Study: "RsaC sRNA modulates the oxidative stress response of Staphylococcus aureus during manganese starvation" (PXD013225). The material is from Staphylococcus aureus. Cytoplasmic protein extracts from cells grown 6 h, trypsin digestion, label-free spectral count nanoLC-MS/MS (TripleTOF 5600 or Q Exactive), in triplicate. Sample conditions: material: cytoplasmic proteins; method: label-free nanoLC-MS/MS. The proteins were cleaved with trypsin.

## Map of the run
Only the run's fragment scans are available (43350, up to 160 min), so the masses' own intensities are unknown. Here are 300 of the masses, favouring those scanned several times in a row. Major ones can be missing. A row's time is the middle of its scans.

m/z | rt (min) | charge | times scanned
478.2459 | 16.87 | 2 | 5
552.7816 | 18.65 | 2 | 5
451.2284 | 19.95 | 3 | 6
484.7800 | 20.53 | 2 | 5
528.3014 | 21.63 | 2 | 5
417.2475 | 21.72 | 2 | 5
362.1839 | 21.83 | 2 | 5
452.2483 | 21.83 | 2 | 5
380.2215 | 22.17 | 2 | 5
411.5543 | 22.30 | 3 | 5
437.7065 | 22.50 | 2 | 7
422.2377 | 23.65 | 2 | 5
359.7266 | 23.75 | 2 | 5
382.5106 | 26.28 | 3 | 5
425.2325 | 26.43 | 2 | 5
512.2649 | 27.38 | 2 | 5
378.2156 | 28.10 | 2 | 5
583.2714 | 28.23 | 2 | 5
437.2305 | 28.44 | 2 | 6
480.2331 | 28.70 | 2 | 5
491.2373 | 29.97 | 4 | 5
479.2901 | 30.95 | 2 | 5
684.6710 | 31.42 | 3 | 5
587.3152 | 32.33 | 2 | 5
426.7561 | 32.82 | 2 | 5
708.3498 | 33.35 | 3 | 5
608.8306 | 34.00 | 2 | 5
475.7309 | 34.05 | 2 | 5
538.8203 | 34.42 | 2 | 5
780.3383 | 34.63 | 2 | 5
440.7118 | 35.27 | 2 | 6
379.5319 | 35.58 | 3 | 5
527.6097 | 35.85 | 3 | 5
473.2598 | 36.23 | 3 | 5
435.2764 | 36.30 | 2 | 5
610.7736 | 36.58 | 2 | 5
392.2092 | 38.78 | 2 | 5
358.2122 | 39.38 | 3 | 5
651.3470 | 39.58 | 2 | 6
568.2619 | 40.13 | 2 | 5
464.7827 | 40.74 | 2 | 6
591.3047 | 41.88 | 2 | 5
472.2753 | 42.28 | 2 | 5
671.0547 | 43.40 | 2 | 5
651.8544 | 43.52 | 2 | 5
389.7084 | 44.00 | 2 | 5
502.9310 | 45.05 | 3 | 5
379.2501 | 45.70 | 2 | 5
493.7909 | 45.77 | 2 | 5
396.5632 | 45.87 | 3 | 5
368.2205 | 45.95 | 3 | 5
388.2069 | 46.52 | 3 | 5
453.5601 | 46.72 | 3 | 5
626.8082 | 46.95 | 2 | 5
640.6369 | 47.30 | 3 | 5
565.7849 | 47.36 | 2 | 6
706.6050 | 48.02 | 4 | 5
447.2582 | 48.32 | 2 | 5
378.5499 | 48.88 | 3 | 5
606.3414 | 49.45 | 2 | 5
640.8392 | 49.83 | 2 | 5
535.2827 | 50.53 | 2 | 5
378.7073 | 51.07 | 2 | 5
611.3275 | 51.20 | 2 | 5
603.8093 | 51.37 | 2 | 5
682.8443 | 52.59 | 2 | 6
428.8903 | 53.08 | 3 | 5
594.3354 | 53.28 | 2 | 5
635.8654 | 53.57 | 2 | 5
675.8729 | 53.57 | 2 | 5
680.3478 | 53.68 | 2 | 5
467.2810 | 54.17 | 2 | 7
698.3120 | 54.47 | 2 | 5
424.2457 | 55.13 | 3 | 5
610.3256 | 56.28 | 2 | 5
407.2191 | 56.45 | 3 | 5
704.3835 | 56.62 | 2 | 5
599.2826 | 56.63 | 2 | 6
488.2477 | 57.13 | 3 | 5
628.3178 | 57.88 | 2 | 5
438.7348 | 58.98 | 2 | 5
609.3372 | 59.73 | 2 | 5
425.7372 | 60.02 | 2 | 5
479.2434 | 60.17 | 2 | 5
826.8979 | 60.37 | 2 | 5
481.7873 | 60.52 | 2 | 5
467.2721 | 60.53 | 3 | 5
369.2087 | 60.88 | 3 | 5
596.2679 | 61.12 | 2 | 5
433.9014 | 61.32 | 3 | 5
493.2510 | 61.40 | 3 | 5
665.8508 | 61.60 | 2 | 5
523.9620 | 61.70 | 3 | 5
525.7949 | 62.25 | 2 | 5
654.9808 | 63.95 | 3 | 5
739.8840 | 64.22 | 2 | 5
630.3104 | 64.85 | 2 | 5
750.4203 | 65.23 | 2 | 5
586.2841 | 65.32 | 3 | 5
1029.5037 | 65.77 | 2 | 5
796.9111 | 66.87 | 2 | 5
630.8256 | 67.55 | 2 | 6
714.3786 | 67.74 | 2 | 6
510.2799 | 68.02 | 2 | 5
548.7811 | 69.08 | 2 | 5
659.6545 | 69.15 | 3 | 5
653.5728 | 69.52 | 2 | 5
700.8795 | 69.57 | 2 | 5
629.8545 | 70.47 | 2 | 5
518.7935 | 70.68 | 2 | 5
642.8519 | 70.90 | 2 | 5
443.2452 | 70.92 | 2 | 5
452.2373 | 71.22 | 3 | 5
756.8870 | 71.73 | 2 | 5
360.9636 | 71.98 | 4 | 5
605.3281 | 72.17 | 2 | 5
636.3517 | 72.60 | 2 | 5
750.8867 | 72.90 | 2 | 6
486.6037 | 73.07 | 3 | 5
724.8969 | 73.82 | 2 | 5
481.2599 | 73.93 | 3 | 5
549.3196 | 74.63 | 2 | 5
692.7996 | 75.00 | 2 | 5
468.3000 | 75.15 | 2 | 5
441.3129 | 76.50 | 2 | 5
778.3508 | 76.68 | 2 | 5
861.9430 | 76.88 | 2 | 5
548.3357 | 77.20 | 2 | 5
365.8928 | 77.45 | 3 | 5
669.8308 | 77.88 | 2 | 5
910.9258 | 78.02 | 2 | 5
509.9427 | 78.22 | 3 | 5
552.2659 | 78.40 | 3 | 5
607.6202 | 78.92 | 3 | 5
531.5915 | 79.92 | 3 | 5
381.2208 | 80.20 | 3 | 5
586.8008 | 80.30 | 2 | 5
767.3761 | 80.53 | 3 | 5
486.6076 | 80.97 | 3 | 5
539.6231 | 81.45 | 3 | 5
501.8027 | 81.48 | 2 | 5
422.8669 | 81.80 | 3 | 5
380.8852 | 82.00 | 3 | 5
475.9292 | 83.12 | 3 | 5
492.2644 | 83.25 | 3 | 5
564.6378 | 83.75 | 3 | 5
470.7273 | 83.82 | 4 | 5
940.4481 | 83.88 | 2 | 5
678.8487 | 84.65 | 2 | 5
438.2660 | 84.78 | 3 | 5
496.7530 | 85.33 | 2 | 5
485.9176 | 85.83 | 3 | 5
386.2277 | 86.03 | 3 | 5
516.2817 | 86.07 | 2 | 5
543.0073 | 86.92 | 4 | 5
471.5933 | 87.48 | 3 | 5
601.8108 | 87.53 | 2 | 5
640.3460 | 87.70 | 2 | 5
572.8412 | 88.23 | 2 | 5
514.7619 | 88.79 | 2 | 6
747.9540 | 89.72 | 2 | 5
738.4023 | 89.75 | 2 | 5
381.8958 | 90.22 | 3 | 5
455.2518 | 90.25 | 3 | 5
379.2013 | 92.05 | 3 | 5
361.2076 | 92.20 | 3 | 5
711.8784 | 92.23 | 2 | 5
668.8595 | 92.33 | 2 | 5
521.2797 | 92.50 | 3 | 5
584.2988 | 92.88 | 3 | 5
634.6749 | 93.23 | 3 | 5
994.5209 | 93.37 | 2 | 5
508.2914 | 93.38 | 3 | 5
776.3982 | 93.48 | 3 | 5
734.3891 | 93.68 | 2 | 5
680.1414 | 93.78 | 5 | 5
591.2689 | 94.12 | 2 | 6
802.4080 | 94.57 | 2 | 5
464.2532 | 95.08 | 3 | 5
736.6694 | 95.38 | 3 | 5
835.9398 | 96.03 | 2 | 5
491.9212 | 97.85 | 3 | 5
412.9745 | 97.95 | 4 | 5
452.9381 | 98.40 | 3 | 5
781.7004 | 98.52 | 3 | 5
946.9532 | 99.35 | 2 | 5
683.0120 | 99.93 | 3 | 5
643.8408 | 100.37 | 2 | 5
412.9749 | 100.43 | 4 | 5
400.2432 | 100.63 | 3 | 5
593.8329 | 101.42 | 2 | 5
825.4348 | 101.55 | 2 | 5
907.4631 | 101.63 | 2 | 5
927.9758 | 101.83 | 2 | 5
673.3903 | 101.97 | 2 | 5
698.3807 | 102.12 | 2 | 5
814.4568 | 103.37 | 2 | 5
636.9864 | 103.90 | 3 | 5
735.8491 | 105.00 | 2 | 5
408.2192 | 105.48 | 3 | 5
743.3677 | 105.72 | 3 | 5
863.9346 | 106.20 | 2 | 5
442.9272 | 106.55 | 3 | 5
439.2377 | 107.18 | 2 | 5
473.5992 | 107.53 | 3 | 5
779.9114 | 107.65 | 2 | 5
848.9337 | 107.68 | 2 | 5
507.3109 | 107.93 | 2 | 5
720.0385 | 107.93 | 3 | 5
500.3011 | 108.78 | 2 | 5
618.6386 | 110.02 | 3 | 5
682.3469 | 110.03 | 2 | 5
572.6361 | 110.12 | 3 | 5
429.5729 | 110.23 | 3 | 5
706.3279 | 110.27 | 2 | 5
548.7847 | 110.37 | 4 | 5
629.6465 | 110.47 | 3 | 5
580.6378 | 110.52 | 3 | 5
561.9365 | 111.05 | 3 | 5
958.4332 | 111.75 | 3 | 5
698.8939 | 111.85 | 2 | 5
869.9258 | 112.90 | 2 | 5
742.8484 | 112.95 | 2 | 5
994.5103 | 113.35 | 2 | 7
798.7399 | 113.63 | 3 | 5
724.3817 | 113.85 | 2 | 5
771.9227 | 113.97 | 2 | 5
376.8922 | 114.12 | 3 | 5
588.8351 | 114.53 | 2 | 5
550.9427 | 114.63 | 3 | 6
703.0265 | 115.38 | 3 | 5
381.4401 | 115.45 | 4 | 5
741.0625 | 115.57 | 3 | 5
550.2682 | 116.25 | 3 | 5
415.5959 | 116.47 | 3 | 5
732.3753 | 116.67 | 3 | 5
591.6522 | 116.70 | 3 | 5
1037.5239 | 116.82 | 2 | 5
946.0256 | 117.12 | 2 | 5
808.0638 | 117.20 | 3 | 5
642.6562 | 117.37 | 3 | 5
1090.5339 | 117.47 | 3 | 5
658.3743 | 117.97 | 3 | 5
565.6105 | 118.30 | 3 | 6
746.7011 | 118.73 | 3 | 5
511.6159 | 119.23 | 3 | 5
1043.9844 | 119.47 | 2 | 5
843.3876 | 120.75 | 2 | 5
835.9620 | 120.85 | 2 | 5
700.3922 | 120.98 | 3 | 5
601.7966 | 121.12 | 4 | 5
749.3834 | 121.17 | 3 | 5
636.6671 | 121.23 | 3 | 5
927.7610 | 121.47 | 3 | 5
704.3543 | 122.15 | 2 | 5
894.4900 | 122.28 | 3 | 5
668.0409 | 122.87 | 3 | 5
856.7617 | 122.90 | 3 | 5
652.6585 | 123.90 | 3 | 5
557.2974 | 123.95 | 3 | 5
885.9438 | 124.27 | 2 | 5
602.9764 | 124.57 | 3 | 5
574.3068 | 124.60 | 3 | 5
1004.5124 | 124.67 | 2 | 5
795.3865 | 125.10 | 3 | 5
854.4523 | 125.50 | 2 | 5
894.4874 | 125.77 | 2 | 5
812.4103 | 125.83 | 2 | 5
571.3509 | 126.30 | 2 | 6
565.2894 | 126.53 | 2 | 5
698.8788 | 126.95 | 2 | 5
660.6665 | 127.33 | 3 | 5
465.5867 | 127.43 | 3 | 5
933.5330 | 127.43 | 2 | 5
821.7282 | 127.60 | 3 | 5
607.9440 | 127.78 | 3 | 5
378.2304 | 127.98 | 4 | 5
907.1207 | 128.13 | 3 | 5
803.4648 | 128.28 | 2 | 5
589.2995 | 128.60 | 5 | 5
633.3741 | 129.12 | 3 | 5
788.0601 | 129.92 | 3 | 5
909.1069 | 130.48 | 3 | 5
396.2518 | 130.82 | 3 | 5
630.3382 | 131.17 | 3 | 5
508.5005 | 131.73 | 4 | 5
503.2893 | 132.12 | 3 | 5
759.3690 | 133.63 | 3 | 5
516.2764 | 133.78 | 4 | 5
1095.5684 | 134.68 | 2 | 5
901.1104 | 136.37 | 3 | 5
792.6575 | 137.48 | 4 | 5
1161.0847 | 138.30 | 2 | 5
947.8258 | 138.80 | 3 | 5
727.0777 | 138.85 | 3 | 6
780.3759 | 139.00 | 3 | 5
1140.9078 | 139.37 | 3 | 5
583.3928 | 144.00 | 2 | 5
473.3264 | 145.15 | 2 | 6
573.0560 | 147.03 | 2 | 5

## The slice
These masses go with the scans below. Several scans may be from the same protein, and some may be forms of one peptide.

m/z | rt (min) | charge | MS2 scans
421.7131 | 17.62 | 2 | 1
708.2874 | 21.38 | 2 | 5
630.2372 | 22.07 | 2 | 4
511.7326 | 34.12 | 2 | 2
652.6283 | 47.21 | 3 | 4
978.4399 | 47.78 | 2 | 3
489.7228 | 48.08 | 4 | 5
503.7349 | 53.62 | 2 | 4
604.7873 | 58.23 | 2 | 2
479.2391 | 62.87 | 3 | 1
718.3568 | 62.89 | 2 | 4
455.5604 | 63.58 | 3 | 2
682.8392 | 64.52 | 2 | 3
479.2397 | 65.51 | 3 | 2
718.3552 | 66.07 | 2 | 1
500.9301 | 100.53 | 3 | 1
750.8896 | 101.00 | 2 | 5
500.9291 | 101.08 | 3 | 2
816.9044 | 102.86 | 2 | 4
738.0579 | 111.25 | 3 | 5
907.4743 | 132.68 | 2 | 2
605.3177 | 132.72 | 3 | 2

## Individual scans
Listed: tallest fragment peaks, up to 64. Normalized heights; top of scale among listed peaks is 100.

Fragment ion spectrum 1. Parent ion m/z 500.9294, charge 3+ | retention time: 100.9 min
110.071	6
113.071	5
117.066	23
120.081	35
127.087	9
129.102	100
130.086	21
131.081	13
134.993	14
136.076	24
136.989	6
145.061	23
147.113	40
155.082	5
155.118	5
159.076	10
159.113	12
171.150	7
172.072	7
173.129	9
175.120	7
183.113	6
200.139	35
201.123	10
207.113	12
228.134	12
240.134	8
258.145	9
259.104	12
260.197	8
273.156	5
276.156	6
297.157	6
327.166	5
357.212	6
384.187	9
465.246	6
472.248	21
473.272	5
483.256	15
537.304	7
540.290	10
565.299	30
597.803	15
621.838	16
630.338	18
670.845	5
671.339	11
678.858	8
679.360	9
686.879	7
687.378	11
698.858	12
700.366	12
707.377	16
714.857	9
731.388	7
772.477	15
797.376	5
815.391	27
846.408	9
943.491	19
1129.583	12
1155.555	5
Assignments:
y1 +K	147.113
y2 +L	260.197
y4 +YN	537.304
y5 +Y	700.366
y6 +D	815.391
y7 +K	943.491
y7^2	472.248
y9 +SV	1129.583
y9^2	565.299
y10^2 +I	621.838
y11^2 +N	678.858
y12^2 +G	707.377
b2 +SG	145.061
b3 +N	259.104
y1-H2O	129.102
y1-NH3	130.086
y3-NH3	357.212
y6-H2O	797.376
y12-NH3^2	698.858
a2	117.066
imm(Y)	136.076
y11^2 13C	679.360
Top candidate: SGNISVKDYYNLK
ID confidence: confident
Other candidates: n/a

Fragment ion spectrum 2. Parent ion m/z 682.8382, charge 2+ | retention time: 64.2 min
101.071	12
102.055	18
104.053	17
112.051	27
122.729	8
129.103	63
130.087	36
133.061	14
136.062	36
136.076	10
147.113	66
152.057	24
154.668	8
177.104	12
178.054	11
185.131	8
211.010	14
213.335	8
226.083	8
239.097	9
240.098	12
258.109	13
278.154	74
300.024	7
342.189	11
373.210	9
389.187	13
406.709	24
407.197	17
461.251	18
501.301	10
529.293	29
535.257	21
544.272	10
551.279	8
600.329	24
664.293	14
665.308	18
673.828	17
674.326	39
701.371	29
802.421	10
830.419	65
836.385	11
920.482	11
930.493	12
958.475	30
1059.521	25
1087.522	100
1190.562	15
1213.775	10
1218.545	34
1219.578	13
Assignments:
y1 +K	147.113
y2 +M	278.154
y3 +E	407.197
y4 +Q	535.257
y5 +E	664.293
y7 +AT	836.385
b5	529.293
b6 +A	600.329
b7 +T	701.371
b8 +E	830.419
b9 +Q	958.475
b10 +E	1087.522
b10^2	544.272
y1-H2O	129.103
y1-NH3	130.087
y3-H2O	389.187
y11-H2O	1190.562
b7-H2O^2	342.189
b8-H2O^2	406.709
a5	501.301
a8	802.421
a10	1059.521
p-H2O^2	673.828
p-NH3^2	674.326
internal EQ-H2O	240.098
internal EQ	258.109
imm(Q)	101.071
imm(E)	102.055
imm(M)	104.053
Top candidate: RAMAVATEQEMK
ID confidence: confident
Other candidates: n/a

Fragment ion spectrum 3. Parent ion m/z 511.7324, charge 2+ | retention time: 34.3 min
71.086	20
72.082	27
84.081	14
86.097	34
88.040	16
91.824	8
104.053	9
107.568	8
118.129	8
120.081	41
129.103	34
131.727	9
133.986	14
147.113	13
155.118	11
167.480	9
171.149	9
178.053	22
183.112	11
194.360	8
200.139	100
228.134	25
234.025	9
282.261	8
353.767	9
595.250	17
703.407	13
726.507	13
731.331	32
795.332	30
Assignments:
y5	595.250
y7 +EA	795.332
b2 +NI	228.134
y7-CH4SO	731.331
a2	200.139
imm(L/I)	86.097
imm(D)	88.040
imm(M)	104.053
Top candidate: NIEADTGM[Oxidation]R
ID confidence: probable
Other candidates: n/a

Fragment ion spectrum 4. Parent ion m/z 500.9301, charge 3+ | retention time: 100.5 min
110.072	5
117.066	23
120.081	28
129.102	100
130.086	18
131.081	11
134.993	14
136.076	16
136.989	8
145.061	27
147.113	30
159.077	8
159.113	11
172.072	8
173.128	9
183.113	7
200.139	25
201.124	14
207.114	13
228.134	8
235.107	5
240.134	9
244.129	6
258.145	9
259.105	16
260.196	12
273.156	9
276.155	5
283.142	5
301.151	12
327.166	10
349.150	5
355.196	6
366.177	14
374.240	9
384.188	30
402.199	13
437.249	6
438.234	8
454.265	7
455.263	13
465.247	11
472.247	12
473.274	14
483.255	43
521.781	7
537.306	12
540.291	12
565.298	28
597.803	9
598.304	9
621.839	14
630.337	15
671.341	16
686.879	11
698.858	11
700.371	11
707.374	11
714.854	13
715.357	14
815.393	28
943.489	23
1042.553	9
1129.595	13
The same precursor as scan 1 and at about the same time. Shared peaks include scan 1's y5, y6, y7, y7^2, y9, y9^2, y10^2 and y12^2.
Assignments:
y1 +K	147.113
y2 +L	260.196
y3 +N	374.240
y4 +Y	537.306
y5 +Y	700.371
y6 +D	815.393
y7 +K	943.489
y7^2	472.247
y8 +V	1042.553
y8^2	521.781
y9 +S	1129.595
y9^2	565.298
y10^2 +I	621.839
y12^2 +GN	707.374
b2 +SG	145.061
b3 +N	259.105
y1-H2O	129.102
y1-NH3	130.086
y12-NH3^2	698.858
a2	117.066
imm(Y)	136.076
Top candidate: SGNISVKDYYNLK
ID confidence: confident
Other candidates: n/a

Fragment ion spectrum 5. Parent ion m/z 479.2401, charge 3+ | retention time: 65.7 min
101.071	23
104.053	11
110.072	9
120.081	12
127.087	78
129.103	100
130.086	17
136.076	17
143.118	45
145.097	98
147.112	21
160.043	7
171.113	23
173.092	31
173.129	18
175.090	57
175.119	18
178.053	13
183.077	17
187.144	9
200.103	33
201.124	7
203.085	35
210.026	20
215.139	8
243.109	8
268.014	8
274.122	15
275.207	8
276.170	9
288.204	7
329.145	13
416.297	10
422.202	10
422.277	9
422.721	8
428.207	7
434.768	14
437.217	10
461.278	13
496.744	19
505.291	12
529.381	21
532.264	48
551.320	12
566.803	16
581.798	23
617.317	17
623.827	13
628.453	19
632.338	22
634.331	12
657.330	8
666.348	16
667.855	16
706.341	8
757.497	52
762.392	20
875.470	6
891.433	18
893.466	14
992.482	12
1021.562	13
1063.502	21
Assignments:
y1 +R	175.119
y4 +MKA	505.291
y5 +E	634.331
y6 +Q	762.392
y7 +E	891.433
y8 +T	992.482
y8^2	496.744
y9^2 +A	532.264
y10^2 +V	581.798
y11^2 +A	617.317
b2 +AM	203.085
b3 +A	274.122
y7-H2O^2	437.217
a2	175.090
imm(Q)	101.071
imm(M)	104.053
Top candidate: AMAVATEQEMKAR
ID confidence: confident
Other candidates: n/a
Probably mixed in: TANQKNLDEFKK (3+, m/z 479.26): y1 147.112, b2 173.092, y2 275.207, y3 422.277, y4 551.320, b6 657.330, y5 666.348, y7 893.466, y8 1021.562

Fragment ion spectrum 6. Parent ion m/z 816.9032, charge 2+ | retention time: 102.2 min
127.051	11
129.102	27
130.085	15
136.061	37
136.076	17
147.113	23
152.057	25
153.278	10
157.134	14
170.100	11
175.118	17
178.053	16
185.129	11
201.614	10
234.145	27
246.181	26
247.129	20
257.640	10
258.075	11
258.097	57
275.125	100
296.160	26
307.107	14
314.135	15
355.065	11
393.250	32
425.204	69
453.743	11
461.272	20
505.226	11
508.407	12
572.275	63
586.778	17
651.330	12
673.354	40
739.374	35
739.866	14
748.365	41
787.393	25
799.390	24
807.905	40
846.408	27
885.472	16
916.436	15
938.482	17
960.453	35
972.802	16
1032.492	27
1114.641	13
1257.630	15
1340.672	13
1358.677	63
Assignments:
y1 +K	147.113
y2 +S	234.145
y4 +NI	461.272
y6 +PD	673.354
y7 +N	787.393
y8 +E	916.436
y11 +EVL	1257.630
y12 +T	1358.677
y13^2 +H	748.365
b2 +HH	275.125
b7	846.408
b8 +N	960.453
y1-H2O	129.102
y1-NH3	130.085
y12-H2O	1340.672
y13-H2O^2	739.374
y13-NH3^2	739.866
a2	247.129
p-H2O^2	807.905
Top candidate: HHTEVLENPDNISK
ID confidence: confident
Other candidates: n/a

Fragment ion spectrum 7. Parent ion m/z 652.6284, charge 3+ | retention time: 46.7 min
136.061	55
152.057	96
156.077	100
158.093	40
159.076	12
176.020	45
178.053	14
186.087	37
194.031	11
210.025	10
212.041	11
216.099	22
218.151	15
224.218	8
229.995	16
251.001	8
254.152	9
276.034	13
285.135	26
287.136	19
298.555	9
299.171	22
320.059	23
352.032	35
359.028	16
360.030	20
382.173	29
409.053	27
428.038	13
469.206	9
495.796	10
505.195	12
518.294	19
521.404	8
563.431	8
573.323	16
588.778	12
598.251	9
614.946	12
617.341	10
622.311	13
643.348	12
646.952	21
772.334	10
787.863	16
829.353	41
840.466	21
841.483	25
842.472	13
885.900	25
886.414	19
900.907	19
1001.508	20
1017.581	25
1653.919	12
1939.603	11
Assignments:
y1 +H	156.077
y3 +PE	382.173
y4 +S	469.206
y5 +E	598.251
y13^2	772.334
y14^2 +N	829.353
y15^2 +I	885.900
b2 +NA	186.087
b3 +I	299.171
b11^2	622.311
b14^2 +DES	787.863
b16^2 +PE	900.907
a2	158.093
p-NH3^3	646.952
Top candidate: NAINKRTDQSDDESPEH
ID confidence: confident
Other candidates: n/a

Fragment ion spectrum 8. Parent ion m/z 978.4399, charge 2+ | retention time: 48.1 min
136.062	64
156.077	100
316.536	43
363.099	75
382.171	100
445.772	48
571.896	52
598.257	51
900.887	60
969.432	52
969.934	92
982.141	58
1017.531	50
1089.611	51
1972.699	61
Same neutral mass as scan 7, at another charge. Recurring here: that scan's b16^2, y1, y3 and y5.
Assignments:
y1 +H	156.077
y3 +PE	382.171
y5 +ES	598.257
b16^2	900.887
p-H2O^2	969.432
p-NH3^2	969.934
Top candidate: NAINKRTDQSDDESPEH
ID confidence: possible
Other candidates: n/a

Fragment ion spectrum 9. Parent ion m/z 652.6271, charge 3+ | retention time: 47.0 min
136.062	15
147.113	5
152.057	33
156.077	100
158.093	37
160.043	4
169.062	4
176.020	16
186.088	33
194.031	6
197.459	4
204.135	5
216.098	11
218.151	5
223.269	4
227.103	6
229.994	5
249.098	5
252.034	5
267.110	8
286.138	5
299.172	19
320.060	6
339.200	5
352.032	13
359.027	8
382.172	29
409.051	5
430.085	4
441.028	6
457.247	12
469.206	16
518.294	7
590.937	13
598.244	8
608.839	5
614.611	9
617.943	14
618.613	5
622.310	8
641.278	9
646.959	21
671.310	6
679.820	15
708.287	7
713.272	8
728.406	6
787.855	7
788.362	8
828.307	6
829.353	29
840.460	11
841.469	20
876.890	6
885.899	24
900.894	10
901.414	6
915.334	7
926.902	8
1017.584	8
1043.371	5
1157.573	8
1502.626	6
The same precursor as scan 7 and at about the same time. Shared peaks include scan 7's b14^2, b16^2, y1, y3, y4, y5, y14^2 and y15^2.
Assignments:
y1 +H	156.077
y3 +PE	382.172
y4 +S	469.206
y5 +E	598.244
y6 +D	713.272
y7 +D	828.307
y8 +S	915.334
y12^2	708.287
y14^2 +NK	829.353
y15^2 +I	885.899
y15^3	590.937
y16^3 +A	614.611
b2 +NA	186.088
b3 +I	299.172
b8^2	457.247
b11^2 +QSD	622.310
b12^2 +D	679.820
b14^2 +ES	787.855
b16^2 +PE	900.894
y2-H2O	267.110
y15-H2O^2	876.890
b2-NH3	169.062
b12-NH3^2	671.310
a2	158.093
p-NH3^3	646.959
internal QS	216.098
internal PE	227.103
b14^2 13C	788.362
Top candidate: NAINKRTDQSDDESPEH
ID confidence: confident
Other candidates: n/a

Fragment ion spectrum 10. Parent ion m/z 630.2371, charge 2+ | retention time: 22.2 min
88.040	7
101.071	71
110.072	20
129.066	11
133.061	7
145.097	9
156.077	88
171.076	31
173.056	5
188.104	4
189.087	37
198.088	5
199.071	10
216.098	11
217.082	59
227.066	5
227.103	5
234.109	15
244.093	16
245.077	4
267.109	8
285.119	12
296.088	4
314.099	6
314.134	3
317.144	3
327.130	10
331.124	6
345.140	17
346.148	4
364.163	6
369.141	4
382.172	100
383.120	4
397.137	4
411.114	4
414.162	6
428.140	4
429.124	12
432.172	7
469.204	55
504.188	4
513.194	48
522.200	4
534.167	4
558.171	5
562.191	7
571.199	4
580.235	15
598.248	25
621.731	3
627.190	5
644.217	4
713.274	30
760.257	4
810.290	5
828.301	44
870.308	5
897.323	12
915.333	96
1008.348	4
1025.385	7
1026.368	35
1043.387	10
Compared with scan 9, the neutral mass is about 696.40 Da lighter. The peaks in common include that scan's y1, y3, y4, y5, y6, y7 and y8.
Assignments:
y1 +H	156.077
y2 +E	285.119
y3 +P	382.172
y4 +S	469.204
y5 +E	598.248
y6 +D	713.274
y7 +D	828.301
y8 +S	915.333
y9 +Q	1043.387
y9^2	522.200
b2 +TD	217.082
b3 +Q	345.140
b4 +S	432.172
y2-H2O	267.109
y3-H2O	364.163
y5-H2O	580.235
y7-H2O	810.290
y8-H2O	897.323
y9-H2O	1025.385
y9-NH3	1026.368
y9-H2O^2	513.194
y10-NH3^2	571.199
b2-H2O	199.071
b3-H2O	327.130
b4-H2O	414.162
b6-H2O	644.217
a2	189.087
a3	317.144
internal QS-CO	188.104
internal QS-H2O	198.088
internal QS	216.098
internal DE-H2O	227.066
internal PE	227.103
internal DQ	244.093
internal DE	245.077
internal ESP	314.134
internal DQS	331.124
imm(D)	88.040
imm(Q)	101.071
imm(H)	110.072
Top candidate: TDQSDDESPEH
ID confidence: confident
Other candidates: n/a

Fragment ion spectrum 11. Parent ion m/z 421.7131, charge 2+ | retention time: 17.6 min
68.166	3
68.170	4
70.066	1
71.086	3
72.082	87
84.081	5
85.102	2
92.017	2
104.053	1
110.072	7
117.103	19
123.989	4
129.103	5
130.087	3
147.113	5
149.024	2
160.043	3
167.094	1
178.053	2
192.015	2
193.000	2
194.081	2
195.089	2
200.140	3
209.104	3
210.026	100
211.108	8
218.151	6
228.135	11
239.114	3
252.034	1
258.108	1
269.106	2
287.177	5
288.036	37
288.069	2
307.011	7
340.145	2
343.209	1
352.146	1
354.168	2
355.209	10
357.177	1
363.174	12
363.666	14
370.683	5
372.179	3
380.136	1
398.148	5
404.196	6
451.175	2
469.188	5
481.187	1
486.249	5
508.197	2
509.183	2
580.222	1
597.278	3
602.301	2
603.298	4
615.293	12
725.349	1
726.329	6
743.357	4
Assignments:
y1 +K	147.113
y2 +A	218.151
y3 +H	355.209
y4 +M	486.249
y5 +E	615.293
y6 +Q	743.357
y6^2	372.179
b2 +VQ	228.135
b3 +E	357.177
y1-H2O	129.103
y1-NH3	130.087
y5-H2O	597.278
y6-NH3	726.329
y6-H2O^2	363.174
y6-NH3^2	363.666
b2-NH3	211.108
a2	200.140
internal HA	209.104
internal QE	258.108
internal MH	269.106
internal MHA	340.145
internal EMH-H2O	380.136
internal EMH	398.148
internal EMHA	469.188
imm(V)	72.082
imm(K-NH3)	84.081
imm(M)	104.053
imm(H)	110.072
Top candidate: VQEMHAK
ID confidence: confident
Other candidates: n/a

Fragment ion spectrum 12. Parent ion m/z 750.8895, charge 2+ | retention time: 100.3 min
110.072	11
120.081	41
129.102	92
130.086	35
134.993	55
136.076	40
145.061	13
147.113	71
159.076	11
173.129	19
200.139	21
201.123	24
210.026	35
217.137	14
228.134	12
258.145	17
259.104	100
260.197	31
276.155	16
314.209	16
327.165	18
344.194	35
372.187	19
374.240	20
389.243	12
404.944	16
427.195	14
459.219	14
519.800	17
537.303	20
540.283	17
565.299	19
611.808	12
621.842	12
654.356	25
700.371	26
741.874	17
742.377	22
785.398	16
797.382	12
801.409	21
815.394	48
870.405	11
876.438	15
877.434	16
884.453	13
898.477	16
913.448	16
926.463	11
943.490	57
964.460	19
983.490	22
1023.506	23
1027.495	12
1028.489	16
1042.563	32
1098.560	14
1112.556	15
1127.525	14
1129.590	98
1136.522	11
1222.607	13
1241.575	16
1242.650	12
Same neutral mass as scan 1, in a different charge state. Recurring here: scan 1's y2, y4, y5, y6, y7, y9, y9^2 and y10^2.
Assignments:
y1 +K	147.113
y2 +L	260.197
y3 +N	374.240
y4 +Y	537.303
y5 +Y	700.371
y6 +D	815.394
y7 +K	943.490
y8 +V	1042.563
y9 +S	1129.590
y9^2	565.299
y10^2 +I	621.842
b2 +SG	145.061
b3 +N	259.104
b4 +I	372.187
b5 +S	459.219
b8 +VKD	801.409
b9 +Y	964.460
b10 +Y	1127.525
b11 +N	1241.575
y1-H2O	129.102
y1-NH3	130.086
y6-H2O	797.382
y7-NH3	926.463
y9-NH3	1112.556
b6-H2O	540.283
a4	344.194
p-H2O^2	741.874
p-NH3^2	742.377
internal IS-CO	173.129
internal NI-CO	200.139
internal IS	201.123
internal NI	228.134
imm(Y)	136.076
Top candidate: SGNISVKDYYNLK
ID confidence: confident
Other candidates: n/a

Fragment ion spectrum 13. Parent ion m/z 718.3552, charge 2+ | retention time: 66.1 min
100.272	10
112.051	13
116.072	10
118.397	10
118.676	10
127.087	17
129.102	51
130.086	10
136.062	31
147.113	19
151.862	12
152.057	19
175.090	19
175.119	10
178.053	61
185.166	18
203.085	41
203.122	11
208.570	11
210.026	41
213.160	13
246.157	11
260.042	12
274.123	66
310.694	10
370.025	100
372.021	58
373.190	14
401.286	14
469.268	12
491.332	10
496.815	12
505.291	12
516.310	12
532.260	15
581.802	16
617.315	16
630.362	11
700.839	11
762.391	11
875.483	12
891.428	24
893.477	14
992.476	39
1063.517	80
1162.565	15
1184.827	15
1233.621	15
The same neutral mass as scan 5, in a different charge state and at about the same time. Recurring here: that scan's y1, y4, y6, y7, y8, y9^2, y10^2 and y11^2.
Assignments:
y1 +R	175.119
y2 +A	246.157
y4 +MK	505.291
y6 +QE	762.391
y7 +E	891.428
y8 +T	992.476
y9 +A	1063.517
y9^2	532.260
y10^2 +V	581.802
y11 +A	1233.621
y11^2	617.315
b2 +AM	203.085
b3 +A	274.123
b4 +V	373.190
a2	175.090
Top candidate: AMAVATEQEMKAR
ID confidence: confident
Other candidates: n/a

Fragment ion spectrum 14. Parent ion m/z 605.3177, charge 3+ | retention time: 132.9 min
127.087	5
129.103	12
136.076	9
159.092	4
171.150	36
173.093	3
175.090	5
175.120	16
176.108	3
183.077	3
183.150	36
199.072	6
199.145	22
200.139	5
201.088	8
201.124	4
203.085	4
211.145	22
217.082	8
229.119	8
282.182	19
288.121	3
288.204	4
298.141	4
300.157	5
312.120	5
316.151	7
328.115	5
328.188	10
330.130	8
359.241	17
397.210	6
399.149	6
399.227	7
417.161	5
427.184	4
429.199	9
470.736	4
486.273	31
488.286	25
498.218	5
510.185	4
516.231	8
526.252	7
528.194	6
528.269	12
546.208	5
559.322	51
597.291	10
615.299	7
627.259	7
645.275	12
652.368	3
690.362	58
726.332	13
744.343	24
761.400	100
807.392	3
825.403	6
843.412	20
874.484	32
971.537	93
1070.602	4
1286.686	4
Assignments:
y1 +R	175.120
y2 +L	288.204
y3 +A	359.241
y4 +E	488.286
y5 +A	559.322
y6 +M	690.362
y7 +A	761.400
y8 +L	874.484
y9 +P	971.537
y9^2	486.273
y10 +V	1070.602
y12 +SE	1286.686
b2 +VV	199.145
b3 +E	328.188
b4 +A	399.227
b5 +E	528.269
b6 +S	615.299
b7 +E	744.343
b8 +V	843.412
b6-H2O	597.291
b7-H2O	726.332
b8-H2O	825.403
a2	171.150
internal EA-CO	173.093
internal AM-CO	175.090
internal EA-H2O	183.077
internal PL-CO	183.150
internal ES-H2O	199.072
internal EA	201.088
internal VE-CO	201.124
internal AM	203.085
internal PL	211.145
internal ES	217.082
internal VE	229.119
internal PLA	282.182
internal AES	288.121
internal SEV-H2O	298.141
internal VEA	300.157
internal EAE-H2O	312.120
internal SEV	316.151
internal EAE	330.130
internal EAES	417.161
internal VEAE	429.199
Top candidate: VVEAESEVPLAMAEALR
ID confidence: confident
Other candidates: n/a

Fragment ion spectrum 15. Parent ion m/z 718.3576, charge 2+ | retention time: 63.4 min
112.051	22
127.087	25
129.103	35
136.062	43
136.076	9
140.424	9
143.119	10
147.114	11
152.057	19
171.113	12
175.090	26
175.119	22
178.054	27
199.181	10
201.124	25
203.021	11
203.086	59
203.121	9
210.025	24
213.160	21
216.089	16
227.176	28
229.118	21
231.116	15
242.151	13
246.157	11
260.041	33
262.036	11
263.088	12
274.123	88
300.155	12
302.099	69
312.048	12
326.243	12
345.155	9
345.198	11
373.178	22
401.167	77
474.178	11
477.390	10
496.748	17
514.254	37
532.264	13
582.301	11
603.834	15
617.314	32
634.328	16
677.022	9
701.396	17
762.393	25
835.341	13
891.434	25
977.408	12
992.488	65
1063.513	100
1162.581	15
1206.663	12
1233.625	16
Same neutral mass as scan 5, in a different charge state, but 2 min earlier. Recurring here: that scan's y1, y5, y6, y7, y8, y8^2, y9^2 and y11^2.
Assignments:
y1 +R	175.119
y2 +A	246.157
y5 +EMK	634.328
y6 +Q	762.393
y7 +E	891.434
y8 +T	992.488
y8^2	496.748
y9 +A	1063.513
y9^2	532.264
y10 +V	1162.581
y11 +A	1233.625
y11^2	617.314
b2 +AM	203.086
b3 +A	274.123
a2	175.090
internal AVA	242.151
Top candidate: AMAVATEQEMKAR
ID confidence: confident
Other candidates: n/a

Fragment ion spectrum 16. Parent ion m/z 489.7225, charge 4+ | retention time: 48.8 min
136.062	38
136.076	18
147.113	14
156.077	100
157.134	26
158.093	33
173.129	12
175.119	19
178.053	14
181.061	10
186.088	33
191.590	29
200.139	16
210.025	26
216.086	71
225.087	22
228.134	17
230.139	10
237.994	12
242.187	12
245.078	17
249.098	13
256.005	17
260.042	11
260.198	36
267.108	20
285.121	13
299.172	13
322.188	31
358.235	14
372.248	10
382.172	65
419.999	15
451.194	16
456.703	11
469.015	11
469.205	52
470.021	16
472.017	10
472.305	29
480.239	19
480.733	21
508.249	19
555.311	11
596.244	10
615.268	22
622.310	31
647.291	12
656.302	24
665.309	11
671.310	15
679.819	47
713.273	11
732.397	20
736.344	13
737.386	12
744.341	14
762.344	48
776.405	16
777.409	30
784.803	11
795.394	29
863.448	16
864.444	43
The same neutral mass as scan 9, in a different charge state, but 2 min later. The peaks in common include that scan's b2, b3, b11^2, b12^2, y1, y3, y4 and y6.
Assignments:
y1 +H	156.077
y2 +E	285.121
y3 +P	382.172
y3^2	191.590
y4 +S	469.205
y6 +DE	713.273
b2 +NA	186.088
b3 +I	299.172
b11^2	622.310
b12^2 +D	679.819
b13^2 +E	744.341
y2-H2O	267.108
y4-H2O	451.194
b12-NH3^2	671.310
a2	158.093
Top candidate: NAINKRTDQSDDESPEH
ID confidence: confident
Other candidates: n/a

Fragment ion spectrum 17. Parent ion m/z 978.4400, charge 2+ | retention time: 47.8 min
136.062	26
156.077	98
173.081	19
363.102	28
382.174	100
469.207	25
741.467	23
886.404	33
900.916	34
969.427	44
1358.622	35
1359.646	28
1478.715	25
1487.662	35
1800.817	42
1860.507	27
Same neutral mass as scan 7, in a different charge state. The peaks in common include that scan's b16^2, y1, y3 and y4.
Assignments:
y1 +H	156.077
y3 +PE	382.174
y4 +S	469.207
b12	1358.622
b13 +E	1487.662
b16 +SPE	1800.817
b16^2	900.916
p-H2O^2	969.427
Top candidate: NAINKRTDQSDDESPEH
ID confidence: probable
Other candidates: n/a

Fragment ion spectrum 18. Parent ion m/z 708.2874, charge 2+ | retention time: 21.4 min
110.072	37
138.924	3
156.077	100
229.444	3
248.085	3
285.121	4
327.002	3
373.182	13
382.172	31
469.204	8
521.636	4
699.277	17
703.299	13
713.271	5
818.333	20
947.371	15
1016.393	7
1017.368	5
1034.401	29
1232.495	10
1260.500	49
Compared with scan 10, this peptide measures about 156.10 Da heavier. The peaks in common include that scan's y1, y2, y3, y4 and y6. Shifted by that mass: that scan's b2 to 373.182 (b3 here).
Assignments:
y1 +H	156.077
y2 +E	285.121
y3 +P	382.172
y4 +S	469.204
y6 +DE	713.271
b3 +RTD	373.182
b6 +QSD	703.299
b7 +D	818.333
b8 +E	947.371
b9 +S	1034.401
b11 +PE	1260.500
b9-H2O	1016.393
b9-NH3	1017.368
a11	1232.495
p-H2O^2	699.277
imm(H)	110.072
Top candidate: RTDQSDDESPEH
ID confidence: confident
Other candidates: n/a

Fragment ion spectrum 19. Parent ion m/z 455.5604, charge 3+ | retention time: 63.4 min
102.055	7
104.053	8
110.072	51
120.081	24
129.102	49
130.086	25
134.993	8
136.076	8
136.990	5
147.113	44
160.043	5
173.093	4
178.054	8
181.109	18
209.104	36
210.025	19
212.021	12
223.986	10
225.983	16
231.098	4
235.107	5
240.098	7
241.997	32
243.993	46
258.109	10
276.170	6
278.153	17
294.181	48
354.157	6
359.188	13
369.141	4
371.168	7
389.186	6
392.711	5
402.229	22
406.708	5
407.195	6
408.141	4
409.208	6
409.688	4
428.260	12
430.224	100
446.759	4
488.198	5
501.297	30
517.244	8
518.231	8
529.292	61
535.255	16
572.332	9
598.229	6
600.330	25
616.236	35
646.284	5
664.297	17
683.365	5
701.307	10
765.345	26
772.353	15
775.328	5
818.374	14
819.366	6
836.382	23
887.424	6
Same neutral mass as scan 2, in a different charge state. The peaks in common include scan 2's b5, b6, y1, y2, y3, y4, y5 and y7.
Assignments:
y1 +K	147.113
y2 +M	278.153
y3 +E	407.195
y4 +Q	535.255
y5 +E	664.297
y6 +T	765.345
y7 +A	836.382
b3 +RAM	359.188
b4 +A	430.224
b5 +V	529.292
b6 +A	600.330
y1-H2O	129.102
y1-NH3	130.086
y3-H2O	389.186
y4-H2O	517.244
y4-NH3	518.231
y5-H2O	646.284
y7-H2O	818.374
y7-H2O^2	409.688
b7-H2O	683.365
b8-H2O^2	406.708
a4	402.229
a5	501.297
a6	572.332
internal AT	173.093
internal TE	231.098
internal EQ-H2O	240.098
internal EQ	258.109
internal TEQE	488.198
imm(E)	102.055
imm(M)	104.053
Top candidate: RAMAVATEQEMK
ID confidence: confident
Other candidates: n/a

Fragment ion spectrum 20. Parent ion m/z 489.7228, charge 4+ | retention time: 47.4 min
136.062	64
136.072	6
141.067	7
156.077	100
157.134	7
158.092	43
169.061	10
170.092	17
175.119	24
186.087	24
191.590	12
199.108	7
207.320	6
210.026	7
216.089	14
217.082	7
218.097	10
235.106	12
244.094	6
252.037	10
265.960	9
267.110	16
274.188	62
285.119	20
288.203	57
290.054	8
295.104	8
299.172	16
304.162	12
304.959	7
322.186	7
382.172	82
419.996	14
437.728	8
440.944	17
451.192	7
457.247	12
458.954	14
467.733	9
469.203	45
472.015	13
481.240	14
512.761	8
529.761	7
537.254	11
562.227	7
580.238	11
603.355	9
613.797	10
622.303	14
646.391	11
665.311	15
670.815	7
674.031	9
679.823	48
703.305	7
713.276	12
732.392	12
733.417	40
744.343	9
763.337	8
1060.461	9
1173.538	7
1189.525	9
The same precursor as scan 16. The peaks in common include that scan's b12^2, b13^2, y1, y2, y3, y3^2, y4 and y6.
Assignments:
y1 +H	156.077
y2 +E	285.119
y3 +P	382.172
y3^2	191.590
y4 +S	469.203
y4^2	235.106
y6 +DE	713.276
b2 +NA	186.087
b3 +I	299.172
b8^2	457.247
b11^2 +QSD	622.303
b12^2 +D	679.823
b13^2 +E	744.343
y2-H2O	267.110
y4-H2O	451.192
y5-H2O	580.238
y13-H2O^2	763.337
b2-NH3	169.061
b9-NH3^2	512.761
b11-NH3^2	613.797
b12-H2O^2	670.815
a2	158.092
internal TD	217.082
internal DQ	244.094
Top candidate: NAINKRTDQSDDESPEH
ID confidence: confident
Other candidates: n/a

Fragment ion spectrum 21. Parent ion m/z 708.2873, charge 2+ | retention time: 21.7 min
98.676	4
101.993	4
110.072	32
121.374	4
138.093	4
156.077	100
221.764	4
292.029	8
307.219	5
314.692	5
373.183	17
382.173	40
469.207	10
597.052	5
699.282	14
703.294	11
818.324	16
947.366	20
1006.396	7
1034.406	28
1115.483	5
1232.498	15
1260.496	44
The same precursor as scan 18 and at about the same time. The peaks in common include that scan's b6, b7, b8, b9, b11, y1, y3 and y4.
Assignments:
y1 +H	156.077
y3 +PE	382.173
y4 +S	469.207
b3 +RTD	373.183
b6 +QSD	703.294
b7 +D	818.324
b8 +E	947.366
b9 +S	1034.406
b11 +PE	1260.496
a11	1232.498
p-H2O^2	699.282
imm(H)	110.072
Top candidate: RTDQSDDESPEH
ID confidence: confident
Other candidates: n/a

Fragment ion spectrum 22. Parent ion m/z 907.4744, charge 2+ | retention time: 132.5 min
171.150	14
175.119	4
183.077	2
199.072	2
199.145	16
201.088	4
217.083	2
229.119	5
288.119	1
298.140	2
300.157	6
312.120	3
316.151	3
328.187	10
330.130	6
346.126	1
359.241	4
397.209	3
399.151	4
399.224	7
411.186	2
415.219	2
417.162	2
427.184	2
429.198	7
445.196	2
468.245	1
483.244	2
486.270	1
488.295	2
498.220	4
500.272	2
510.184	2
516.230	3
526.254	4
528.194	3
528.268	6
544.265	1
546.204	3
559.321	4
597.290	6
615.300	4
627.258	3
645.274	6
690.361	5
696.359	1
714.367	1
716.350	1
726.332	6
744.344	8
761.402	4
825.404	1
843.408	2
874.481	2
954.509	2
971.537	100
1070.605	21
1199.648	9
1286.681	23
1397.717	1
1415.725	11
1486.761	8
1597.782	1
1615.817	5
Same neutral mass as scan 14, at another charge and at about the same time. Recurring here: that scan's y5, y6, y7, y8, y9, y9^2, y10 and y12.
Assignments:
y1 +R	175.119
y3 +AL	359.241
y5 +AE	559.321
y6 +M	690.361
y7 +A	761.402
y8 +L	874.481
y9 +P	971.537
y9^2	486.270
y10 +V	1070.605
y11 +E	1199.648
y12 +S	1286.681
y13 +E	1415.725
y14 +A	1486.761
y15 +E	1615.817
b2 +VV	199.145
b3 +E	328.187
b4 +A	399.224
b5 +E	528.268
b6 +S	615.300
b7 +E	744.344
b8 +V	843.408
y9-NH3	954.509
y13-H2O	1397.717
y15-H2O	1597.782
b6-H2O	597.290
b7-H2O	726.332
b8-H2O	825.404
a2	171.150
a5	500.272
a7	716.350
internal EA-H2O	183.077
internal ES-H2O	199.072
internal EA	201.088
internal ES	217.083
internal VE	229.119
internal AES	288.119
internal SEV-H2O	298.140
internal VEA	300.157
internal EAE-H2O	312.120
internal SEV	316.151
internal EAE	330.130
internal ESE	346.126
internal EAES	417.162
internal VEAE	429.198
internal ESEV	445.196
Top candidate: VVEAESEVPLAMAEALR
ID confidence: confident
Other candidates: n/a

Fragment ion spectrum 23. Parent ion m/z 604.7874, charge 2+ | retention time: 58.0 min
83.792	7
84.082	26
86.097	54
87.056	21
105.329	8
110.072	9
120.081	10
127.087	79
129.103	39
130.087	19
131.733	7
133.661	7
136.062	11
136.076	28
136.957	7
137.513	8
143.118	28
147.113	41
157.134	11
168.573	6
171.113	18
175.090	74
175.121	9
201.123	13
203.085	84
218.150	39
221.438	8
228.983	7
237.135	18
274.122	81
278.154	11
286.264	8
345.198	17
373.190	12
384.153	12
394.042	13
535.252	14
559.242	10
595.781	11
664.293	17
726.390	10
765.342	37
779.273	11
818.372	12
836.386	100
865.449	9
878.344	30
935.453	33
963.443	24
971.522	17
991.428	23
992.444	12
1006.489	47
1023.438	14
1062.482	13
Against scan 19, the neutral mass is about 156.10 Da lighter. Shared peaks include scan 19's y1, y2, y4, y5, y6 and y7. Shifted by that mass: scan 19's b3 to 203.085 (b2 here), b4 to 274.122 (b3 here), b5 to 373.190 (b4 here).
Assignments:
y1 +K	147.113
y2 +M	278.154
y4 +QE	535.252
y5 +E	664.293
y6 +T	765.342
y7 +A	836.386
y8 +V	935.453
y9 +A	1006.489
b2 +AM	203.085
b3 +A	274.122
b4 +V	373.190
y1-H2O	129.103
y1-NH3	130.087
y7-H2O	818.372
a2	175.090
a4	345.198
p-H2O^2	595.781
internal AV-CO	143.118
internal AV	171.113
imm(K-NH3)	84.082
Top candidate: AMAVATEQEMK
ID confidence: confident
Other candidates: n/a

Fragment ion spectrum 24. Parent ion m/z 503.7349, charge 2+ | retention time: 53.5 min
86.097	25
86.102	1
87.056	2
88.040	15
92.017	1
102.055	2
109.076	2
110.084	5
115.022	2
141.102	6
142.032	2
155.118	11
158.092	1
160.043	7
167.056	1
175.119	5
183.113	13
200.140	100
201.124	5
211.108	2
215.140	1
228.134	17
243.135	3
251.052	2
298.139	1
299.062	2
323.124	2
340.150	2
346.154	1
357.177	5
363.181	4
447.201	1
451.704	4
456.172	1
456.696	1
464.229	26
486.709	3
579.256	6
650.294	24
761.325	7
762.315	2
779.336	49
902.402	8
Against scan 3, the neutral mass is about 16.00 Da lighter. Recurring here: scan 3's b2. Moved by the same mass: that scan's y5 to 579.256, y7 to 779.336.
Assignments:
y1 +R	175.119
y3 +GM	363.181
y4 +T	464.229
y5 +D	579.256
y6 +A	650.294
y7 +E	779.336
b2 +NI	228.134
b3 +E	357.177
y1-NH3	158.092
y3-NH3	346.154
y4-NH3	447.201
y7-H2O	761.325
y7-NH3	762.315
b2-NH3	211.108
b3-NH3	340.150
a1	87.056
a2	200.140
internal IE-CO	215.140
internal IE	243.135
imm(L/I)	86.097
imm(D)	88.040
imm(E)	102.055
Top candidate: NIEADTGMR
ID confidence: confident
Other candidates: n/a

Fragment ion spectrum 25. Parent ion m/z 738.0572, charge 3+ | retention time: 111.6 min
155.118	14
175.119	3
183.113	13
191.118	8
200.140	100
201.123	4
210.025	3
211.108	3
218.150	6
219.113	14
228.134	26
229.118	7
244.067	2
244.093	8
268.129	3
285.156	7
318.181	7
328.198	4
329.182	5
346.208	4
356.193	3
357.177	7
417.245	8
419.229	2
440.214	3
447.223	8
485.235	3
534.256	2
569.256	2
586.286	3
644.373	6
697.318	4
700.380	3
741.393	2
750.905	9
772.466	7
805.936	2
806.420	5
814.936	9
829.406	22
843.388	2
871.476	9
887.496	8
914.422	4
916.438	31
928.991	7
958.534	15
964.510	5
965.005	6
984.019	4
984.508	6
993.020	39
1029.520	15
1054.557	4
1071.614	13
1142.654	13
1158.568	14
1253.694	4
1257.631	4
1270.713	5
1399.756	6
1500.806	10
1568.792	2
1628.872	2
Assignments:
y2 +AK	218.150
y3 +Q	346.208
y4 +A	417.245
y6 +NI	644.373
y7 +K	772.466
y8 +D	887.496
y9 +A	958.534
y10 +L	1071.614
y11 +A	1142.654
y12 +Q	1270.713
y13 +E	1399.756
y13^2	700.380
y14 +T	1500.806
y14^2	750.905
y15 +Q	1628.872
y15^2	814.936
y16^2 +L	871.476
y17^2 +D	928.991
y18^2 +A	964.510
y19^2 +G	993.020
b2 +NI	228.134
b3 +G	285.156
b4 +A	356.193
b15	1568.792
y2-NH3	201.123
y3-H2O	328.198
y3-NH3	329.182
y12-NH3	1253.694
y15-H2O^2	805.936
y15-NH3^2	806.420
y19-H2O^2	984.019
y19-NH3^2	984.508
b2-NH3	211.108
b3-NH3	268.129
a2	200.140
internal DL	229.118
internal GAD	244.093
internal DLQ	357.177
y18^2 13C	965.005
Top candidate: NIGADLQTEQALADKNIAQAK
ID confidence: confident
Other candidates: n/a

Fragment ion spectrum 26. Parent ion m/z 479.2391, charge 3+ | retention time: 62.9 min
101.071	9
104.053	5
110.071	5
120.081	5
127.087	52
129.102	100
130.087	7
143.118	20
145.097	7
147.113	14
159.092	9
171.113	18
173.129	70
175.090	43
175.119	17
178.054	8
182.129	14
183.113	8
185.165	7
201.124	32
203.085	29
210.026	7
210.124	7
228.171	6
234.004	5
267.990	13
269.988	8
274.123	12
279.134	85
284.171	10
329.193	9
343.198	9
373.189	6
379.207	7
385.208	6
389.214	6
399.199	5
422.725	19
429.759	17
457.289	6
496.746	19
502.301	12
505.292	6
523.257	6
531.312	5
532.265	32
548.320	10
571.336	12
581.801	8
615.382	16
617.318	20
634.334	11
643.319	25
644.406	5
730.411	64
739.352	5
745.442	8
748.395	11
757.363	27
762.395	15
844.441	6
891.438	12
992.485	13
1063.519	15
The same neutral mass as scan 13, in a different charge state, but 3 min earlier. Recurring here: scan 13's y4, y6, y7, y8, y9, y9^2, y10^2 and y11^2.
Assignments:
y1 +R	175.119
y4 +MKA	505.292
y5 +E	634.334
y6 +Q	762.395
y7 +E	891.438
y8 +T	992.485
y8^2	496.746
y9 +A	1063.519
y9^2	532.265
y10^2 +V	581.801
y11^2 +A	617.318
b2 +AM	203.085
b3 +A	274.123
b4 +V	373.189
y9-H2O^2	523.257
a2	175.090
internal AVAT	343.198
imm(Q)	101.071
imm(M)	104.053
Top candidate: AMAVATEQEMKAR
ID confidence: confident
Other candidates: n/a

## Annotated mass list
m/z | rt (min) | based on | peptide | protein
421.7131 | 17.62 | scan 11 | VQEMHAK | floA
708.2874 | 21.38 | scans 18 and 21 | RTDQSDDESPEH | floA
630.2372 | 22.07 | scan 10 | TDQSDDESPEH | floA
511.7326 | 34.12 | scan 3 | NIEADTGM[Oxidation]R | floA
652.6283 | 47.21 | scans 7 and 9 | NAINKRTDQSDDESPEH | floA
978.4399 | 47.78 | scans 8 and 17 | NAINKRTDQSDDESPEH | floA
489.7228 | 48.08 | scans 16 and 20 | NAINKRTDQSDDESPEH | floA
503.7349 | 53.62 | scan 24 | NIEADTGMR | floA
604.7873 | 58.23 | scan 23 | AMAVATEQEMK | floA
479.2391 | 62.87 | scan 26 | AMAVATEQEMKAR | floA
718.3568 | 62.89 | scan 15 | AMAVATEQEMKAR | floA
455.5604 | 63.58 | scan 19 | RAMAVATEQEMK | floA
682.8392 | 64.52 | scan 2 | RAMAVATEQEMK | floA
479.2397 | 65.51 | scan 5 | AMAVATEQEMKAR | floA
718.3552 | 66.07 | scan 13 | AMAVATEQEMKAR | floA
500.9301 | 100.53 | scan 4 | SGNISVKDYYNLK | floA
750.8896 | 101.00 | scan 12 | SGNISVKDYYNLK | floA
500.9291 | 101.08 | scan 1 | SGNISVKDYYNLK | floA
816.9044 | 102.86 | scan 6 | HHTEVLENPDNISK | floA
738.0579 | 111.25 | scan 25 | NIGADLQTEQALADKNIAQAK | floA
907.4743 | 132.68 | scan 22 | VVEAESEVPLAMAEALR | floA
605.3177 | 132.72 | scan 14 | VVEAESEVPLAMAEALR | floA

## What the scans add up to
- Scans 1, 2, 3, 4, 5, 6, 7, 9, 10, 11, 12, 13, 14, 15, 16, 17, 18, 19, 20, 21, 22, 23, 24, 25 and 26: 12 peptides of Flotillin-like protein FloA (floA, Q99TS3). These scans cover residues 187-200, 228-248 and 253-329 of its 329 residues. Scan 8 may belong here too.